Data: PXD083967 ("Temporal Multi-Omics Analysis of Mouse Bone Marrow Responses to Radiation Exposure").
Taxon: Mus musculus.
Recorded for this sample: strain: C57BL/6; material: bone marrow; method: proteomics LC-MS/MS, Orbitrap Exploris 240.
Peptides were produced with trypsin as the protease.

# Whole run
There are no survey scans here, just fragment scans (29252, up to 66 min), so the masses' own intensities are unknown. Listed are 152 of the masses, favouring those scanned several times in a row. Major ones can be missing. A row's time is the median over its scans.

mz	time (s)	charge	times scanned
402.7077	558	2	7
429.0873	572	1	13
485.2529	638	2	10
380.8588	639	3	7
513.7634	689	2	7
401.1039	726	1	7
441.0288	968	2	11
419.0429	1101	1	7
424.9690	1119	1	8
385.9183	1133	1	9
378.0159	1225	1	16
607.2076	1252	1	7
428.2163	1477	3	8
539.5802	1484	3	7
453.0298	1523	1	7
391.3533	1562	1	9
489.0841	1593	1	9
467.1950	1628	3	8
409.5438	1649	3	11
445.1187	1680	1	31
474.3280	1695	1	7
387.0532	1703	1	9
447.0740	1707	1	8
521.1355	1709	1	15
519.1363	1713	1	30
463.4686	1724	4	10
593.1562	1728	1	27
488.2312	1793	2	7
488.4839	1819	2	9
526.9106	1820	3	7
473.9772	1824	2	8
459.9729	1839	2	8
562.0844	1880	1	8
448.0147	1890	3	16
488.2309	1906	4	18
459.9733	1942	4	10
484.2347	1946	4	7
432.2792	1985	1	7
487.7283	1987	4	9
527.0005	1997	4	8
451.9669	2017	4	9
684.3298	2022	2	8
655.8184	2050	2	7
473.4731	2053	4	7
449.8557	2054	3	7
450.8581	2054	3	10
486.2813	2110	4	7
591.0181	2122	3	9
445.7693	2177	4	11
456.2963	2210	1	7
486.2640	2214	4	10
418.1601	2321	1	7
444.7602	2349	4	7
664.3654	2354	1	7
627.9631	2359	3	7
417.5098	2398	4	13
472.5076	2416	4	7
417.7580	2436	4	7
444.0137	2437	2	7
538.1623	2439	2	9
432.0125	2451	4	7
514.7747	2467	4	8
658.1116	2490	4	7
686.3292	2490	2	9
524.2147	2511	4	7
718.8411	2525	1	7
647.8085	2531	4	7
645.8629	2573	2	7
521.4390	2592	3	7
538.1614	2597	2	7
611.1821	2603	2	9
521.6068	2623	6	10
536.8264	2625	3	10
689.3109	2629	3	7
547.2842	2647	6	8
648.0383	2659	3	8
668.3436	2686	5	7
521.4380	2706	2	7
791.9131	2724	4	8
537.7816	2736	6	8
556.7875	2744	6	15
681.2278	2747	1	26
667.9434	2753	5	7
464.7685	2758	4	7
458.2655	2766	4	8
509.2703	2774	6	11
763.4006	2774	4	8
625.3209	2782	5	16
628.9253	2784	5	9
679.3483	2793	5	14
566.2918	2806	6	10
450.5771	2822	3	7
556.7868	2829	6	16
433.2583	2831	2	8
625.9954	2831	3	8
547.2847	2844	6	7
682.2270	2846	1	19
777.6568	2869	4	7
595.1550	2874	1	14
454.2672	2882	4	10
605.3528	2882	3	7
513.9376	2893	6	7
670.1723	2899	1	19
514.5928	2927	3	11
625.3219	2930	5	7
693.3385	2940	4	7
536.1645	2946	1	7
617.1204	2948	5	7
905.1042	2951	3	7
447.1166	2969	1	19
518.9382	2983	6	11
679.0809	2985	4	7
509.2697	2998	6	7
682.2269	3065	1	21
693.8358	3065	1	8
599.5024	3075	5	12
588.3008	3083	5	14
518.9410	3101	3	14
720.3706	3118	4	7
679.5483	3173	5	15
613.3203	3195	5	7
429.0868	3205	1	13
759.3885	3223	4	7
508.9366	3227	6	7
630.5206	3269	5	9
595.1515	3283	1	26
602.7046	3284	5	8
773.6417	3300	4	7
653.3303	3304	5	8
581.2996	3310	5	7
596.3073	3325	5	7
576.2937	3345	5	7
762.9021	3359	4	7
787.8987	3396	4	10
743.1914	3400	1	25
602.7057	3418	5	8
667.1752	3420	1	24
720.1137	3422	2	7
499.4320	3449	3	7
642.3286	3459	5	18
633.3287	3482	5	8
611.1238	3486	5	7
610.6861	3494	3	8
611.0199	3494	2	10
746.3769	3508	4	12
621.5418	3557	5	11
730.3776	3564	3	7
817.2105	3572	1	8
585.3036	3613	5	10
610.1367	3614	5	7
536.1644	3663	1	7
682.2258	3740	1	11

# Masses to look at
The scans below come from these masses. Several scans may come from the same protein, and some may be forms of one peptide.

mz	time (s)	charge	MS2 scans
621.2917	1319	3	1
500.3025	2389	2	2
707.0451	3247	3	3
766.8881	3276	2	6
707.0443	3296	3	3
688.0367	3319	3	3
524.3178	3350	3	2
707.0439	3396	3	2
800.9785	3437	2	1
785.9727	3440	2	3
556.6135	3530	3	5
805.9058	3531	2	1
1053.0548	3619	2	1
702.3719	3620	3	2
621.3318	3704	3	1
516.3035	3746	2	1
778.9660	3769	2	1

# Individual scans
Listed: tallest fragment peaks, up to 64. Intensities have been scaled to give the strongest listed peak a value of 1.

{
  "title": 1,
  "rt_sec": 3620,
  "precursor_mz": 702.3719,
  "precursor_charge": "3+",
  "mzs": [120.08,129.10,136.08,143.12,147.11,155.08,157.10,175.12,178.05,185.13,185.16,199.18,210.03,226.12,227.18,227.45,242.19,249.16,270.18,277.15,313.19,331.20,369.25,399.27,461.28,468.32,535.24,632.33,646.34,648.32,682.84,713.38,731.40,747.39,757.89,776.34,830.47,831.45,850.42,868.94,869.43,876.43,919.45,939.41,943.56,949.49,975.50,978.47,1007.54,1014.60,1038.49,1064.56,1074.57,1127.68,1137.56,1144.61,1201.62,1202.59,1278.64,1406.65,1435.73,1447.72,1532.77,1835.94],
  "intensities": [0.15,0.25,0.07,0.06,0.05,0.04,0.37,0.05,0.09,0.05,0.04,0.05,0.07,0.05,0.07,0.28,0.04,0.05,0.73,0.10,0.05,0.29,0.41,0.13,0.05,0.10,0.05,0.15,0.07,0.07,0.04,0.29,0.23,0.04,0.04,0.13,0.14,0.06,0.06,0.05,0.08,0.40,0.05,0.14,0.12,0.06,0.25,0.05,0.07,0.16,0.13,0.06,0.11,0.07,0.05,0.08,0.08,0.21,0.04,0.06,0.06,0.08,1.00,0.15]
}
Interpreted peaks: 120.08 (F immonium); 129.10 (a(1)); 136.08 (Y immonium); 147.11 (y(1)); 157.10 (b(1)); 199.18 (internal IL-CO); 227.18 (internal IL); 242.19 (a(2)); 270.18 (b(2)); 313.19 (y(3)-H2O); 331.20 (y(3)); 369.25 (b(3)); 646.34 (y(6)); 682.84 (y(12)++); 757.89 (y(14)-H2O++); 868.94 (y(16)++); 1007.54 (y(9)); 1144.61 (y(10)); 1201.62 (y(11)); 1435.73 (y(13)); 1532.77 (y(14)); 1835.94 (y(17))
Match: (+43.01)-LIVGFPAYGHTFILSDPSK, 90%
Protein: Chitinase-like protein 3 (Chil3, O35744) (or a close relative)

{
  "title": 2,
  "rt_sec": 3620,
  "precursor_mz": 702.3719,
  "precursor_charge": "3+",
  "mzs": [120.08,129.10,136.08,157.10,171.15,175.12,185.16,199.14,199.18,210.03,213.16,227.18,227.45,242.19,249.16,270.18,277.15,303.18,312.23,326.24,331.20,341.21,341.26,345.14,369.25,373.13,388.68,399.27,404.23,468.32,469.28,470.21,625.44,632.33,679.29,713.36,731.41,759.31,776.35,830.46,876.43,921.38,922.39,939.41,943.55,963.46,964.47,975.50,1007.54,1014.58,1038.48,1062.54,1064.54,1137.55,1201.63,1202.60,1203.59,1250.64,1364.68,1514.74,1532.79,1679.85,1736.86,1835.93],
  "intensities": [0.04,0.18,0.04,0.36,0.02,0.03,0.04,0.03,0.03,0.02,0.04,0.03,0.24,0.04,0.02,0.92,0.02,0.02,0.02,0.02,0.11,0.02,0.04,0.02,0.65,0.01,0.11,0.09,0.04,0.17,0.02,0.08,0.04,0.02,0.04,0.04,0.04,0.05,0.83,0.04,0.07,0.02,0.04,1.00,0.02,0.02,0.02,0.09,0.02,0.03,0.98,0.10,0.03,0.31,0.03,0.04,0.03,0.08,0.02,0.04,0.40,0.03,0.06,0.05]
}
The same precursor as scan 1 and at about the same time. Recurring here: scan 1's b(1), b(2), b(3), y(3), y(9), y(11), y(14) and y(17).
Interpreted peaks: 120.08 (F immonium); 129.10 (a(1)); 136.08 (Y immonium); 157.10 (b(1)); 242.19 (a(2)); 270.18 (b(2)); 331.20 (y(3)); 369.25 (b(3)); 1007.54 (y(9)); 1201.63 (y(11)); 1364.68 (y(12)); 1514.74 (y(14)-H2O); 1532.79 (y(14)); 1679.85 (y(15)); 1736.86 (y(16)); 1835.93 (y(17))
Match: (+43.01)-LIVGFPAYGHTFILSDPSK, 90%
Protein: Chitinase-like protein 3 (Chil3, O35744) (or a close relative)

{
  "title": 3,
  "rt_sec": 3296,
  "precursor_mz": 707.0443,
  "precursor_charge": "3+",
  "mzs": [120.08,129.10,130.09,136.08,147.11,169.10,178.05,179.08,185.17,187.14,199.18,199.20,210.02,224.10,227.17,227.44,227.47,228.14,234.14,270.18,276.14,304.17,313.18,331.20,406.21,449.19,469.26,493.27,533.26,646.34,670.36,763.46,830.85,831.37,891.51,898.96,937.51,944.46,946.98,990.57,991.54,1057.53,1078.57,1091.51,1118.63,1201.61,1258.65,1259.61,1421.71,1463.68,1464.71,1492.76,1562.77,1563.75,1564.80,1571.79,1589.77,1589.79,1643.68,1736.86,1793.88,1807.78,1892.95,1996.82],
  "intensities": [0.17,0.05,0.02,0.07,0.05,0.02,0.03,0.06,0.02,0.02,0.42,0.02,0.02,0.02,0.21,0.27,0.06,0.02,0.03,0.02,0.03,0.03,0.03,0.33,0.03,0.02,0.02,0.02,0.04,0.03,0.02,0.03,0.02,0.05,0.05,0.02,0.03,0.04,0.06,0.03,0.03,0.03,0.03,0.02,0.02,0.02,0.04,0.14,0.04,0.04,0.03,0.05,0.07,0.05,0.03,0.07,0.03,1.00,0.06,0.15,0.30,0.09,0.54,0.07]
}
Relative to scan 1, the neutral mass is about 14.02 Da heavier. The peaks in common include that scan's y(1), y(3) and y(6).
Interpreted peaks: 120.08 (F immonium); 129.10 (y(1)-H2O); 130.09 (y(1)-NH3); 136.08 (Y immonium); 147.11 (y(1)); 169.10 (internal PA); 199.18 (a(2)); 227.17 (b(2)); 234.14 (y(2)); 270.18 (internal IVG); 304.17 (internal VGF); 313.18 (y(3)-H2O); 331.20 (y(3)); 533.26 (y(5)); 646.34 (y(6)); 946.98 (y(17)++); 1258.65 (y(11)); 1421.71 (y(12)); 1571.79 (y(14)-H2O); 1589.79 (y(14)); 1736.86 (y(15)); 1793.88 (y(16)); 1892.95 (y(17))
Match: LIVGFPAYGH(+57.02)TFILSDPSK, 70%; or anything else, 30%
Protein: Chitinase-like protein 3 (Chil3, O35744) (or a close relative), if the peptide is right

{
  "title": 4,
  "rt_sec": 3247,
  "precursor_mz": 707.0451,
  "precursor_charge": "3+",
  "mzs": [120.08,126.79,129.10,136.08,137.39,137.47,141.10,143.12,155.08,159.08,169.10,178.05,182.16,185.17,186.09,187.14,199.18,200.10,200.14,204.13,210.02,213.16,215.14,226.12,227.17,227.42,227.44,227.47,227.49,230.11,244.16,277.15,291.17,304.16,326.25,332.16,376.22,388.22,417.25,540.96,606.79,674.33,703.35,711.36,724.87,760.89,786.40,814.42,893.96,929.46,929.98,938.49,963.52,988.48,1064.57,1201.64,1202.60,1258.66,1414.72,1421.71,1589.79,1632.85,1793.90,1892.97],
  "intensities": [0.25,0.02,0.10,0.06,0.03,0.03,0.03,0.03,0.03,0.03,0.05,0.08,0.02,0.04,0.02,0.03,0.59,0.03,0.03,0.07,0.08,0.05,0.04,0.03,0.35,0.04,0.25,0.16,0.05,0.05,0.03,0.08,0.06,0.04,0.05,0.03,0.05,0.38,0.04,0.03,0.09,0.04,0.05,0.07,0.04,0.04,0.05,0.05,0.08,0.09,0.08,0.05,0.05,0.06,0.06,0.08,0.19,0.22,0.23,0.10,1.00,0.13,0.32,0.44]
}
Interpreted peaks: no ion series assigned
Match: unassigned

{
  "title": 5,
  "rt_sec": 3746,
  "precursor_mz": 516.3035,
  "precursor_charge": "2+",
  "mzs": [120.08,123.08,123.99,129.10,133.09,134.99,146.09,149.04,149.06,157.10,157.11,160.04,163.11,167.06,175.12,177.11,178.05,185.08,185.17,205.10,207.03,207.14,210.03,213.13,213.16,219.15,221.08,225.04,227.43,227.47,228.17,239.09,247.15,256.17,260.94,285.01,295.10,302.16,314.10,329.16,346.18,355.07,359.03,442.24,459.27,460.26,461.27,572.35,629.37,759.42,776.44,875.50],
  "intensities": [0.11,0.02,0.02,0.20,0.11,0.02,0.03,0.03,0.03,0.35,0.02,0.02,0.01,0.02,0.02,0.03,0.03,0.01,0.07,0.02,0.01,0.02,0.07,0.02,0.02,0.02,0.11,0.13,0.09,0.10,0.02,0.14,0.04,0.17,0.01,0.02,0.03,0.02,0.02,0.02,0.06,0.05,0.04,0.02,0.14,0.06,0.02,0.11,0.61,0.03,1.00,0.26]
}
Interpreted peaks: 120.08 (F immonium); 129.10 (a(1)); 157.10 (b(1)); 175.12 (y(1)); 205.10 (internal FG); 228.17 (a(2)); 256.17 (b(2)); 329.16 (y(3)-NH3); 346.18 (y(3)); 459.27 (y(4)); 460.26 (b(4)); 572.35 (y(5)); 629.37 (y(6)); 759.42 (y(7)-NH3); 776.44 (y(7)); 875.50 (y(8))
Match: (+43.01)-LVFGLLNGR, 90%
Protein: Purine nucleoside phosphorylase (Pnp, P23492)

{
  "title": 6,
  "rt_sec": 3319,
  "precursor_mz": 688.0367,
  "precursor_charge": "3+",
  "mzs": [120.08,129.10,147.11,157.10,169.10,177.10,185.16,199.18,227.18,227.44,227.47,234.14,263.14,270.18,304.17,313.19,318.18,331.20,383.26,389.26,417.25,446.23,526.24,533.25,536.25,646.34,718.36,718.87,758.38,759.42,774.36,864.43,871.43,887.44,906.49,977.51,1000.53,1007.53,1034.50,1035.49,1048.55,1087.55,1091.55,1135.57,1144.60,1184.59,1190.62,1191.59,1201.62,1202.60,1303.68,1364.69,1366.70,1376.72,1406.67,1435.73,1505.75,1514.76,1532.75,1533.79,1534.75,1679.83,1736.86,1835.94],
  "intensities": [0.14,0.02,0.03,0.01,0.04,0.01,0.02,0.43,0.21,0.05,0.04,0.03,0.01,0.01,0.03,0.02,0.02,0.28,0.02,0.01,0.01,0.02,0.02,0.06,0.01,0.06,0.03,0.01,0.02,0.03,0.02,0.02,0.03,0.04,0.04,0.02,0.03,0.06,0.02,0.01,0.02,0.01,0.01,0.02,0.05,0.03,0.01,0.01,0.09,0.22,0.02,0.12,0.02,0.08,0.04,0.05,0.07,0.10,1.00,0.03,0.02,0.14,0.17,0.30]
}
Relative to scan 1, this peptide measures about 43.01 Da lighter. Recurring here: scan 1's y(3), y(6), y(9), y(10), y(11), y(13), y(14) and y(17). Moved by the same mass: that scan's b(2) to 227.18.
Interpreted peaks: 120.08 (F immonium); 129.10 (y(1)-H2O); 147.11 (y(1)); 157.10 (y(3)-H2O++); 169.10 (internal PA); 199.18 (a(2)); 227.18 (b(2)); 234.14 (y(2)); 270.18 (internal IVG); 304.17 (internal VGF); 313.19 (y(3)-H2O); 331.20 (y(3)); 383.26 (b(4)); 417.25 (internal IVGF); 446.23 (y(4)); 526.24 (internal PAYGH); 533.25 (y(5)); 646.34 (y(6)); 718.36 (y(13)++); 758.38 (y(14)-NH3++); 759.42 (y(7)); 906.49 (y(8)); 1007.53 (y(9)); 1144.60 (y(10)); 1184.59 (y(11)-NH3); 1201.62 (y(11)); 1303.68 (b(12)); 1364.69 (y(12)); 1435.73 (y(13)); 1514.76 (y(14)-H2O); 1532.75 (y(14)); 1679.83 (y(15)); 1736.86 (y(16)); 1835.94 (y(17))
Match: LIVGFPAYGHTFILSDPSK, 99%
Protein: Chitinase-like protein 3 (Chil3, O35744) (or a close relative)

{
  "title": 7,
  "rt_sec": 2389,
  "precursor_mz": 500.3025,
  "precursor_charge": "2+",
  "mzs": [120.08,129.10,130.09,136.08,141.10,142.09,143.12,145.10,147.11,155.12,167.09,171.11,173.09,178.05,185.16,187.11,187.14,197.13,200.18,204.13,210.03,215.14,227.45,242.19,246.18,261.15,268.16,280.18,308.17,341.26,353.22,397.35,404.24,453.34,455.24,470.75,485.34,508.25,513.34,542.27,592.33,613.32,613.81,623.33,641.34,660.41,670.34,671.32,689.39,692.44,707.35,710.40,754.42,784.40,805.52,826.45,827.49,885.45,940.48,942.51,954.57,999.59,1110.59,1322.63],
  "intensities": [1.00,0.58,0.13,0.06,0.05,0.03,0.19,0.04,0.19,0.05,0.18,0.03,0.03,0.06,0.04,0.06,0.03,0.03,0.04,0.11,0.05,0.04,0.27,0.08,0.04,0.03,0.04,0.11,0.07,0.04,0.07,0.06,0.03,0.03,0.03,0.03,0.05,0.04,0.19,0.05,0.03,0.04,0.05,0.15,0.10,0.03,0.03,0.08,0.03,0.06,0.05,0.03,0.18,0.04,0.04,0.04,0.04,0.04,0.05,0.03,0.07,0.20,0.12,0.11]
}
Interpreted peaks: 120.08 (F immonium); 129.10 (y(1)-H2O); 130.09 (y(1)-NH3); 147.11 (y(1)); 167.09 (a(1)); 246.18 (y(2)); 280.18 (a(2)); 308.17 (b(2)); 341.26 (y(3)-H2O); 455.24 (b(3)); 542.27 (b(4)); 623.33 (b(5)-H2O); 641.34 (b(5)); 692.44 (y(6)); 754.42 (b(6)); 805.52 (y(7)); 999.59 (prec)
Match: (+57.02)-HLFSVLVK, 65%; or H(+57.02)LFSVLVK, 25%
The fragments leave the site open.
Protein: Chitinase-like protein 3 (Chil3, O35744)

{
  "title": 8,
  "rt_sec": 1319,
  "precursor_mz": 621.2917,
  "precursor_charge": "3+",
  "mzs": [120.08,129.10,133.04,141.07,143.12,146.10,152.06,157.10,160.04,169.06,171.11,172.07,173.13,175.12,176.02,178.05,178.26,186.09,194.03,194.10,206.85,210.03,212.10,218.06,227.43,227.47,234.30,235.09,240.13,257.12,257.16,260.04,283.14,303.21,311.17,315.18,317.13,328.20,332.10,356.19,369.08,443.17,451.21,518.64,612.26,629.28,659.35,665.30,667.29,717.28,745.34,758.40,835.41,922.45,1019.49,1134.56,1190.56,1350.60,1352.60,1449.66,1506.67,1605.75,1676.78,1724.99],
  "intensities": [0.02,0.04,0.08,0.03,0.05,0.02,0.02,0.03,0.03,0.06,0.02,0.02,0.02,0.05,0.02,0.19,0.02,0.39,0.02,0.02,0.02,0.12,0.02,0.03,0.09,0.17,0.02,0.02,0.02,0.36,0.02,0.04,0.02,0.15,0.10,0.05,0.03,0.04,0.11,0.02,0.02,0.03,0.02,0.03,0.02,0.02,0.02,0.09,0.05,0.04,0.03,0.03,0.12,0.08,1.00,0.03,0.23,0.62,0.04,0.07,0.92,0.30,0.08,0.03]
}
Interpreted peaks: 129.10 (internal VG-CO); 133.04 (C(cam) immonium); 157.10 (internal VG); 169.06 (b(2)-NH3); 172.07 (internal GN); 175.12 (y(1)); 186.09 (b(2)); 212.10 (internal NP); 218.06 (internal C(+57.02)G); 257.12 (b(3)); 303.21 (y(2)); 317.13 (internal GVC(+57.02)); 328.20 (a(4)); 332.10 (internal C(+57.02)GN); 356.19 (b(4)); 665.30 (y(5)); 835.41 (y(7)); 922.45 (y(8)); 1019.49 (y(9)); 1190.56 (y(11)); 1350.60 (y(12)); 1449.66 (y(13)); 1506.67 (y(14)); 1605.75 (y(15)); 1676.78 (y(16))
Match: ANAVGVC(+57.02)GNPSGLC(+57.02)SDKR, 99%
Protein: Eosinophil cationic protein 1 (Ear1, P97426)

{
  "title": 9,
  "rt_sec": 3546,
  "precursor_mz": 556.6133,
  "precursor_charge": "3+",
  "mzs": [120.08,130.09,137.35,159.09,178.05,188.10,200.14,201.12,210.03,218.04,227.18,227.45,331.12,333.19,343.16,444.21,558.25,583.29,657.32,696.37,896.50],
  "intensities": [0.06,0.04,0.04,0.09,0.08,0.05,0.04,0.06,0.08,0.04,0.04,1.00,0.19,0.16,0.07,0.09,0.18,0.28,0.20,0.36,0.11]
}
Interpreted peaks: 130.09 (y(1)-NH3); 159.09 (W immonium); 188.10 (a(2)); 201.12 (internal SI); 227.18 (internal II); 331.12 (b(3)); 333.19 (y(2)); 444.21 (b(4)); 558.25 (b(5)); 583.29 (y(4)); 657.32 (b(6)); 696.37 (y(5)); 896.50 (y(7))
Match: (+57.02)-SADLNVDSIISYWK, 70%; or SAD(+57.02)LNVDSIISYWK, 5%; or anything else, 25%
The fragments leave the site open.
Protein: Chitinase-like protein 3 (Chil3, O35744), if the peptide is right

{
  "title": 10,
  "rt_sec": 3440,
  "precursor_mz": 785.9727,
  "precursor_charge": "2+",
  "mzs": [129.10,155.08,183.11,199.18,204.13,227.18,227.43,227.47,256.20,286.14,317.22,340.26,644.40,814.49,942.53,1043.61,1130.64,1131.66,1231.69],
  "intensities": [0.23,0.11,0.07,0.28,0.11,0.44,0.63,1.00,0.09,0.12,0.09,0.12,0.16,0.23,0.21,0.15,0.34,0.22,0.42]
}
Interpreted peaks: no ion series assigned
Match: unknown

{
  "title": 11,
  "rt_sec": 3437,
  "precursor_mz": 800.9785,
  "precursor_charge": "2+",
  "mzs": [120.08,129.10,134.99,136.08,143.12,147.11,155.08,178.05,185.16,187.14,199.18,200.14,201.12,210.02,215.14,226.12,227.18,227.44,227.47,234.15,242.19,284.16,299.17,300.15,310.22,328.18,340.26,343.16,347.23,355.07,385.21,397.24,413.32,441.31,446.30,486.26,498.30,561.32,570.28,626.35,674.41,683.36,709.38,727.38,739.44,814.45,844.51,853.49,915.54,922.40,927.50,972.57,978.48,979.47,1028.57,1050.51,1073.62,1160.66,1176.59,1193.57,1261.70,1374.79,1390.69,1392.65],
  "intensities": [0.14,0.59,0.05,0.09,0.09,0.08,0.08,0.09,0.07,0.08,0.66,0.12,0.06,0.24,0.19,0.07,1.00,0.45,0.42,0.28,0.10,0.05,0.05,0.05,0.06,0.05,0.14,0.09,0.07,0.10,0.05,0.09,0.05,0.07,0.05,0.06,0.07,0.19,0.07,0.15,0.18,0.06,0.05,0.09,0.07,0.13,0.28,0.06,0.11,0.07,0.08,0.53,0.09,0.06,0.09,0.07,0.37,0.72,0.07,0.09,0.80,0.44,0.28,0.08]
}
Interpreted peaks: 187.14 (internal LT-CO); 199.18 (a(2)); 215.14 (internal LT); 227.18 (b(2)); 234.15 (y(2)); 242.19 (internal IK); 299.17 (internal GAGI); 340.26 (b(3)); 347.23 (y(3)); 441.31 (b(4)); 446.30 (y(4)); 561.32 (y(5)); 674.41 (y(6)); 739.44 (b(8)-H2O); 844.51 (y(8)); 972.57 (y(10)); 1073.62 (y(11)); 1160.66 (y(12)); 1261.70 (y(13)); 1374.79 (y(14))
Match: LLLTSTGAGIIDVIKS, 99%
Protein: Chitinase-like protein 3 (Chil3, O35744)

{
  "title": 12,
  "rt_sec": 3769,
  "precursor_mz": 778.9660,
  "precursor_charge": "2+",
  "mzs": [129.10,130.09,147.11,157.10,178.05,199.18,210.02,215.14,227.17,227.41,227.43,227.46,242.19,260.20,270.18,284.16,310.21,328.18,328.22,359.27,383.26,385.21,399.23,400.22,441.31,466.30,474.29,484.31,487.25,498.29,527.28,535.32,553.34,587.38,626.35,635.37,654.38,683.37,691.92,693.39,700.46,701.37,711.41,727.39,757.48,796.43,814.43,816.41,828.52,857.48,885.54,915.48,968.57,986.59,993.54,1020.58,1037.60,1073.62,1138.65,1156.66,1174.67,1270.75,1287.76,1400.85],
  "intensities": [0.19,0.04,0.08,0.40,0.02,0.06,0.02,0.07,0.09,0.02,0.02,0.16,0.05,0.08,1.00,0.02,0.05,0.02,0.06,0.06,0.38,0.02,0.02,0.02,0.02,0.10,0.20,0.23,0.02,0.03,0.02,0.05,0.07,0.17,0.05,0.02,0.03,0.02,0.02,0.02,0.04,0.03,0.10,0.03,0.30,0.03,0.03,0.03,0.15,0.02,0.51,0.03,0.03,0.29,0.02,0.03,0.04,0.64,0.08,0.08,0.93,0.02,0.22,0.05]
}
Interpreted peaks: 129.10 (a(1)); 130.09 (y(1)-NH3); 147.11 (y(1)); 157.10 (b(1)); 199.18 (internal LL-CO); 215.14 (internal LT); 227.17 (internal LL); 242.19 (a(2)); 260.20 (y(2)); 270.18 (b(2)); 310.21 (internal LLT-H2O); 328.22 (internal LLT); 359.27 (y(3)); 383.26 (b(3)); 399.23 (internal GIID); 466.30 (b(4)-H2O); 474.29 (y(4)); 484.31 (b(4)); 553.34 (b(5)-H2O); 587.38 (y(5)); 635.37 (y(13)-H2O++); 654.38 (b(6)-H2O); 691.92 (y(14)-H2O++); 700.46 (y(6)); 711.41 (b(7)-H2O); 757.48 (y(7)); 828.52 (y(8)); 857.48 (b(9)); 885.54 (y(9)); 968.57 (y(10)-H2O); 986.59 (y(10)); 1073.62 (y(11)); 1156.66 (y(12)-H2O); 1174.67 (y(12)); 1287.76 (y(13)); 1400.85 (y(14))
Match: (+43.01)-LLLTSTGAGIIDVIK, 90%
Protein: Chitinase-like protein 3 (Chil3, O35744)

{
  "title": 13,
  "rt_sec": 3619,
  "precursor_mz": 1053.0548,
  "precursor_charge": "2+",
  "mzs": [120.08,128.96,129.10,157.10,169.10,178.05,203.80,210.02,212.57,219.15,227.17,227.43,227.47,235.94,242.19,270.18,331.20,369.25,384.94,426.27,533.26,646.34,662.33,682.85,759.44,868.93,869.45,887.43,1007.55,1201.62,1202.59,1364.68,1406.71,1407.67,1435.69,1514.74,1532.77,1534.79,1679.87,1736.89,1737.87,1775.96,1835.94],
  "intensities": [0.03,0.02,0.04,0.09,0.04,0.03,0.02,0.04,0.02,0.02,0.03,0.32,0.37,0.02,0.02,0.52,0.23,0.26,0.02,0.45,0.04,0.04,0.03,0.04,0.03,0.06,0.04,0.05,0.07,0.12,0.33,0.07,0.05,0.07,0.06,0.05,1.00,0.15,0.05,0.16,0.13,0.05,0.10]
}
The same neutral mass as scan 1, in a different charge state and at about the same time. The peaks in common include scan 1's y(3), y(6), y(9), y(11), y(12)++, y(14), y(16)++ and y(17).
Interpreted peaks: 120.08 (F immonium); 129.10 (a(1)); 157.10 (b(1)); 169.10 (internal PA); 227.17 (internal IL); 242.19 (a(2)); 270.18 (b(2)); 331.20 (y(3)); 369.25 (b(3)); 426.27 (b(4)); 533.26 (y(5)); 646.34 (y(6)); 682.85 (y(12)++); 759.44 (y(7)); 868.93 (y(16)++); 1007.55 (y(9)); 1201.62 (y(11)); 1364.68 (y(12)); 1435.69 (y(13)); 1514.74 (y(14)-H2O); 1532.77 (y(14)); 1679.87 (y(15)); 1736.89 (y(16)); 1835.94 (y(17))
Match: (+43.01)-LIVGFPAYGHTFILSDPSK, 90%
Protein: Chitinase-like protein 3 (Chil3, O35744) (or a close relative)

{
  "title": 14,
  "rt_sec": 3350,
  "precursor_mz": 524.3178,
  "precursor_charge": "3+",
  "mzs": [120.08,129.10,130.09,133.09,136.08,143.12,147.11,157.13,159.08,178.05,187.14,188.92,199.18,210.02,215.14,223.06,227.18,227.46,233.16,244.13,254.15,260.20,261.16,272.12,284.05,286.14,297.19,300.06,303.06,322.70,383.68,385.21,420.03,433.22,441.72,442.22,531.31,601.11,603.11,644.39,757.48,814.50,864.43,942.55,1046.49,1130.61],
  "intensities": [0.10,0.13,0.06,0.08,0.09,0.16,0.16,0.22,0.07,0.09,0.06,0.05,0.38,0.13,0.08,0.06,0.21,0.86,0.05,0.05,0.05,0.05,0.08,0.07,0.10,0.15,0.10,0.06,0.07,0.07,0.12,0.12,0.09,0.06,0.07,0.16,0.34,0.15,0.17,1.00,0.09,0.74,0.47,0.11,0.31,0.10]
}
Relative to scan 11, this peptide measures about 30.01 Da lighter. Recurring here: scan 11's b(2). Shifted by that mass: that scan's y(5) to 531.31 (y(4) here), y(6) to 644.39 (y(5) here), y(8) to 814.50 (y(7) here), y(10) to 942.55 (y(9) here).
Interpreted peaks: 129.10 (y(1)-H2O); 130.09 (y(1)-NH3); 147.11 (y(1)); 159.08 (internal TG); 187.14 (internal LT-CO); 199.18 (a(2)); 215.14 (internal LT); 227.18 (b(2)); 244.13 (internal D(+57.02)V-CO); 260.20 (y(2)); 272.12 (internal D(+57.02)V); 286.14 (internal ID(+57.02)); 322.70 (y(5)++); 385.21 (internal ID(+57.02)V); 531.31 (y(4)); 644.39 (y(5)); 757.48 (y(6)); 814.50 (y(7)); 942.55 (y(9))
Match: LLLTSTGAGIID(+57.02)VIK, 75%; or anything else, 25%
Protein: Chitinase-like protein 3 (Chil3, O35744), if the peptide is right

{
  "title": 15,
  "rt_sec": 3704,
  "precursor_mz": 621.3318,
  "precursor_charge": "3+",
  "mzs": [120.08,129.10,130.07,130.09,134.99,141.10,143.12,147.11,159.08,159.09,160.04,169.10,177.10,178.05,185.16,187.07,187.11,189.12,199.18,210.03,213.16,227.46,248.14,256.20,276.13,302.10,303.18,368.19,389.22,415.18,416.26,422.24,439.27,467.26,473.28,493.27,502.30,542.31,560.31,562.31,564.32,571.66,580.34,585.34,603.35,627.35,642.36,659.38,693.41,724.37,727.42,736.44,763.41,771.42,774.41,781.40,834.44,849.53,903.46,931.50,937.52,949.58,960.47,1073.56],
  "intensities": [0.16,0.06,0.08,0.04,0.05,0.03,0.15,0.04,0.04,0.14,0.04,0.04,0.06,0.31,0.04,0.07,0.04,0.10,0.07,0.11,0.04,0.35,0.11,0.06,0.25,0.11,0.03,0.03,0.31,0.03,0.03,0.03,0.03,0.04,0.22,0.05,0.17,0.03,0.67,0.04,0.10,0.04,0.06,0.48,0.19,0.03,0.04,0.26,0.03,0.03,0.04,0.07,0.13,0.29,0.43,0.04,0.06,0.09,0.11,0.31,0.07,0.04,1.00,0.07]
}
Interpreted peaks: 120.08 (F immonium); 159.08 (internal GE-CO); 159.09 (W immonium); 169.10 (internal VS-H2O); 177.10 (a(1)); 187.07 (internal GE); 187.11 (internal VS); 248.14 (a(2)); 276.13 (b(2)); 302.10 (internal GED); 303.18 (y(2)); 389.22 (b(3)); 415.18 (internal IGED); 416.26 (y(3)); 473.28 (y(4)); 502.30 (b(4)); 542.31 (y(5)-H2O); 560.31 (y(5)); 585.34 (b(5)-H2O); 603.35 (b(5)); 659.38 (y(6)); 771.42 (b(6)-H2O); 774.41 (y(7)); 903.46 (y(8)); 931.50 (prec++); 960.47 (y(9)); 1073.56 (y(10))
Match: (+57.02)-FALITWIGEDVSGLQR, 75%; or anything else, 25%
Protein: Coactosin-like protein (Cotl1, Q9CQI6), if the peptide is right

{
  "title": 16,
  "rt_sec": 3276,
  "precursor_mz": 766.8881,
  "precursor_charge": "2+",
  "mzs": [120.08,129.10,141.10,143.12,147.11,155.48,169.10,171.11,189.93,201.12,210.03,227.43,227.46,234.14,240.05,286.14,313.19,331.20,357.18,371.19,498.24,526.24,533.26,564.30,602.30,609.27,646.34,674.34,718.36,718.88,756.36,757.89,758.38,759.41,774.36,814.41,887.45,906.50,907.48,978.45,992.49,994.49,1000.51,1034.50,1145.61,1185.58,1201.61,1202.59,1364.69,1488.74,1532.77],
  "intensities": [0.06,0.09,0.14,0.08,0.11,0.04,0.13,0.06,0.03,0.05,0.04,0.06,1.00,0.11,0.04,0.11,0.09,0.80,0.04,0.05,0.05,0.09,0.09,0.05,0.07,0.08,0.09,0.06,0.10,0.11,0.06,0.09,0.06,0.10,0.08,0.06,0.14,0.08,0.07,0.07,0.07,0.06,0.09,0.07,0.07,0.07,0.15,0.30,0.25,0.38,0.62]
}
Compared with scan 6, the neutral mass is about 529.33 Da lighter. The peaks in common include scan 6's y(3), y(5), y(6), y(7), y(8), y(11), y(12) and y(13)++. Moved by the same mass: scan 6's b(12) to 774.36 (b(7) here).
Interpreted peaks: 120.08 (F immonium); 129.10 (y(1)-H2O); 141.10 (a(2)); 147.11 (y(1)); 169.10 (b(2)); 201.12 (internal LS); 234.14 (y(2)); 313.19 (y(3)-H2O); 331.20 (y(3)); 498.24 (a(5)); 526.24 (b(5)); 533.26 (y(5)); 564.30 (y(10)-NH3++); 609.27 (b(6)-H2O); 646.34 (y(6)); 674.34 (y(12)-NH3++); 718.36 (y(13)++); 756.36 (b(7)-H2O); 757.89 (prec-H2O++); 758.38 (prec-NH3++); 759.41 (y(7)); 774.36 (b(7)); 887.45 (b(8)); 906.50 (y(8)); 1000.51 (b(9)); 1201.61 (y(11)); 1202.59 (b(11)); 1364.69 (y(12)); 1532.77 (prec)
Match: PAYGHTFILSDPSK, 99%
Protein: Chitinase-like protein 3 (Chil3, O35744) (or a close relative)

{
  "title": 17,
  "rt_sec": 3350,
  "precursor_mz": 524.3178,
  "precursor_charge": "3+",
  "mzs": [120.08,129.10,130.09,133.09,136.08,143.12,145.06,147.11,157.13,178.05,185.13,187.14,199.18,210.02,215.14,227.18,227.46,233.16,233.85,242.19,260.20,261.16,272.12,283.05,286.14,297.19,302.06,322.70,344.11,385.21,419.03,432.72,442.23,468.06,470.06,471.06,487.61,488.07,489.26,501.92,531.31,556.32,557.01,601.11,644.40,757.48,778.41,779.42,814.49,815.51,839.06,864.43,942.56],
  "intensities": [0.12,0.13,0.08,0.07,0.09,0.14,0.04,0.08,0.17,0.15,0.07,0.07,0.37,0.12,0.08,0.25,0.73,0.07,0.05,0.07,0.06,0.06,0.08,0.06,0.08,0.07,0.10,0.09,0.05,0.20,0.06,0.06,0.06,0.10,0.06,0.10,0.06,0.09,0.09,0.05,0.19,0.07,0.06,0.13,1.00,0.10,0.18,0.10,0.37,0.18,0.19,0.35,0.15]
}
Relative to scan 11, this peptide measures about 30.01 Da lighter. Recurring here: scan 11's b(2). Moved by the same mass: scan 11's y(5) to 531.31 (y(4) here), y(6) to 644.40 (y(5) here), y(8) to 814.49 (y(7) here), y(10) to 942.56 (y(9) here).
Interpreted peaks: 129.10 (y(1)-H2O); 130.09 (y(1)-NH3); 147.11 (y(1)); 199.18 (a(2)); 227.18 (b(2)); 242.19 (y(2)-H2O); 260.20 (y(2)); 322.70 (y(5)++); 385.21 (internal ID(+57.02)V); 531.31 (y(4)); 644.40 (y(5)); 757.48 (y(6)); 814.49 (y(7)); 942.56 (y(9))
Match: LLLTSTGAGIID(+57.02)VIK, 75%; or anything else, 25%
Protein: Chitinase-like protein 3 (Chil3, O35744), if the peptide is right

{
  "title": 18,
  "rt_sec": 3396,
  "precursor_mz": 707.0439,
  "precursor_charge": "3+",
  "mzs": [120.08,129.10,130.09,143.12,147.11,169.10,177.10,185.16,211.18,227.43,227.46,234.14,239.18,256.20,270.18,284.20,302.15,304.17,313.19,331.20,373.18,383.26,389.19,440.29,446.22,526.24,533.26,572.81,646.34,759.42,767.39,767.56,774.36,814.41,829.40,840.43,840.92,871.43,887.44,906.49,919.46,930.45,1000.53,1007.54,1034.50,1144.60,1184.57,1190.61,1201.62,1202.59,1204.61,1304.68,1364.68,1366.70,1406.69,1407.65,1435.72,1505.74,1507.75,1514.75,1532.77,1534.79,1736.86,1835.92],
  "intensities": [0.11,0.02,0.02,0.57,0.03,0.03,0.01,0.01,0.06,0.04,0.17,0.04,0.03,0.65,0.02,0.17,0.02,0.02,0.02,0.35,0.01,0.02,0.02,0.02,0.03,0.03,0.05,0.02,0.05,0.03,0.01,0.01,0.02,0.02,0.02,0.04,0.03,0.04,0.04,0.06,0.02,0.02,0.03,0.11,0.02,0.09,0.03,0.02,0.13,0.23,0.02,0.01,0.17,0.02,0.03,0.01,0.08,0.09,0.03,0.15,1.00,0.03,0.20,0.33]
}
Against scan 6, this peptide measures about 57.02 Da heavier. The peaks in common include scan 6's y(9), y(10), y(11), y(12), y(13), y(14), y(16) and y(17). Shifted by that mass: that scan's b(2) to 284.20, b(4) to 440.29.
Interpreted peaks: 120.08 (F immonium); 129.10 (y(1)-H2O); 130.09 (y(1)-NH3); 143.12 (a(1)); 147.11 (y(1)); 169.10 (internal PA); 234.14 (y(2)); 256.20 (a(2)); 270.18 (internal IVG); 284.20 (b(2)); 302.15 (internal GFP); 304.17 (internal VGF); 313.19 (y(3)-H2O); 331.20 (y(3)); 383.26 (b(3)); 440.29 (b(4)); 446.22 (y(4)); 526.24 (internal PAYGH); 533.26 (y(5)); 572.81 (y(10)++); 646.34 (y(6)); 759.42 (y(7)); 840.43 (y(15)++); 906.49 (y(8)); 1007.54 (y(9)); 1144.60 (y(10)); 1201.62 (y(11)); 1364.68 (y(12)); 1435.72 (y(13)); 1514.75 (y(14)-H2O); 1532.77 (y(14)); 1736.86 (y(16)); 1835.92 (y(17))
Match: (+57.02)-LIVGFPAYGHTFILSDPSK, 70%; or anything else, 30%
Protein: Chitinase-like protein 3 (Chil3, O35744) (or a close relative), if the peptide is right

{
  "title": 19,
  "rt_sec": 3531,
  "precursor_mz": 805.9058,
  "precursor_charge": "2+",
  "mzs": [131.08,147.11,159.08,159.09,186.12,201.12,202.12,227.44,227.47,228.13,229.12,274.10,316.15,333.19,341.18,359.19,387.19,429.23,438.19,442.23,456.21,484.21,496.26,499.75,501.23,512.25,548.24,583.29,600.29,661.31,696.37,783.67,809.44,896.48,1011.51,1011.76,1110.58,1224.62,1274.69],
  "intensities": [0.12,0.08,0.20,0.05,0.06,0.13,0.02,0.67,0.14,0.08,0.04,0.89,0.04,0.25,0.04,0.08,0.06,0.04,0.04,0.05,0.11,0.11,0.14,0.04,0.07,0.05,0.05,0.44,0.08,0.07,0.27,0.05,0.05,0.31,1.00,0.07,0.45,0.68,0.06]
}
Interpreted peaks: 131.08 (a(2)); 147.11 (y(1)); 159.08 (b(2)); 159.09 (W immonium); 201.12 (internal SI); 228.13 (internal LN); 229.12 (internal DL); 274.10 (b(3)); 333.19 (y(2)); 359.19 (a(4)); 387.19 (b(4)); 442.23 (internal DLNV); 484.21 (b(5)-NH3); 496.26 (y(3)); 501.23 (b(5)); 583.29 (y(4)); 600.29 (b(6)); 696.37 (y(5)); 809.44 (y(6)); 896.48 (y(7)); 1011.51 (y(8)); 1110.58 (y(9)); 1224.62 (y(10))
Match: SADLNVDSIISYWK, 99%
Protein: Chitinase-like protein 3 (Chil3, O35744)

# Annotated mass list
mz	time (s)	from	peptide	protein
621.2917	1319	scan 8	ANAVGVC(+57.02)GNPSGLC(+57.02)SDKR	Ear1
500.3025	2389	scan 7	(+57.02)-HLFSVLVK (site uncertain)	Chil3
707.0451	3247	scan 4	unlabelled	-
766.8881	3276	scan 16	PAYGHTFILSDPSK	Chil3 (or a close relative)
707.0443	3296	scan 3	LIVGFPAYGH(+57.02)TFILSDPSK (uncertain)	Chil3 (or a close relative), if the peptide is right
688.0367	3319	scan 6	LIVGFPAYGHTFILSDPSK	Chil3 (or a close relative)
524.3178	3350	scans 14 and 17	LLLTSTGAGIID(+57.02)VIK (uncertain)	Chil3, if the peptide is right
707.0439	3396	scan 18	(+57.02)-LIVGFPAYGHTFILSDPSK (uncertain)	Chil3 (or a close relative), if the peptide is right
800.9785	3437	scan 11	LLLTSTGAGIIDVIKS	Chil3
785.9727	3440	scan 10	unlabelled	-
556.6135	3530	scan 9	(+57.02)-SADLNVDSIISYWK (uncertain)	Chil3, if the peptide is right
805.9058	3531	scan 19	SADLNVDSIISYWK	Chil3
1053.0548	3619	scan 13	(+43.01)-LIVGFPAYGHTFILSDPSK	Chil3 (or a close relative)
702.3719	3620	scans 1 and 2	(+43.01)-LIVGFPAYGHTFILSDPSK	Chil3 (or a close relative)
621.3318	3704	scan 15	(+57.02)-FALITWIGEDVSGLQR (uncertain)	Cotl1, if the peptide is right
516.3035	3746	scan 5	(+43.01)-LVFGLLNGR	Pnp
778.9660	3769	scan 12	(+43.01)-LLLTSTGAGIIDVIK	Chil3

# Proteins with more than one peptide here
- Scans 1, 2, 6, 7, 11, 12, 13, 16 and 19: 6 peptides of Chitinase-like protein 3 (Chil3, O35744). These scans cover residues 153-160, 178-193, 238-251 and 260-278 of its 398 residues. 2 of the peptides could also come from a close relative. Scans 3, 9, 14, 17 and 18 may belong here too.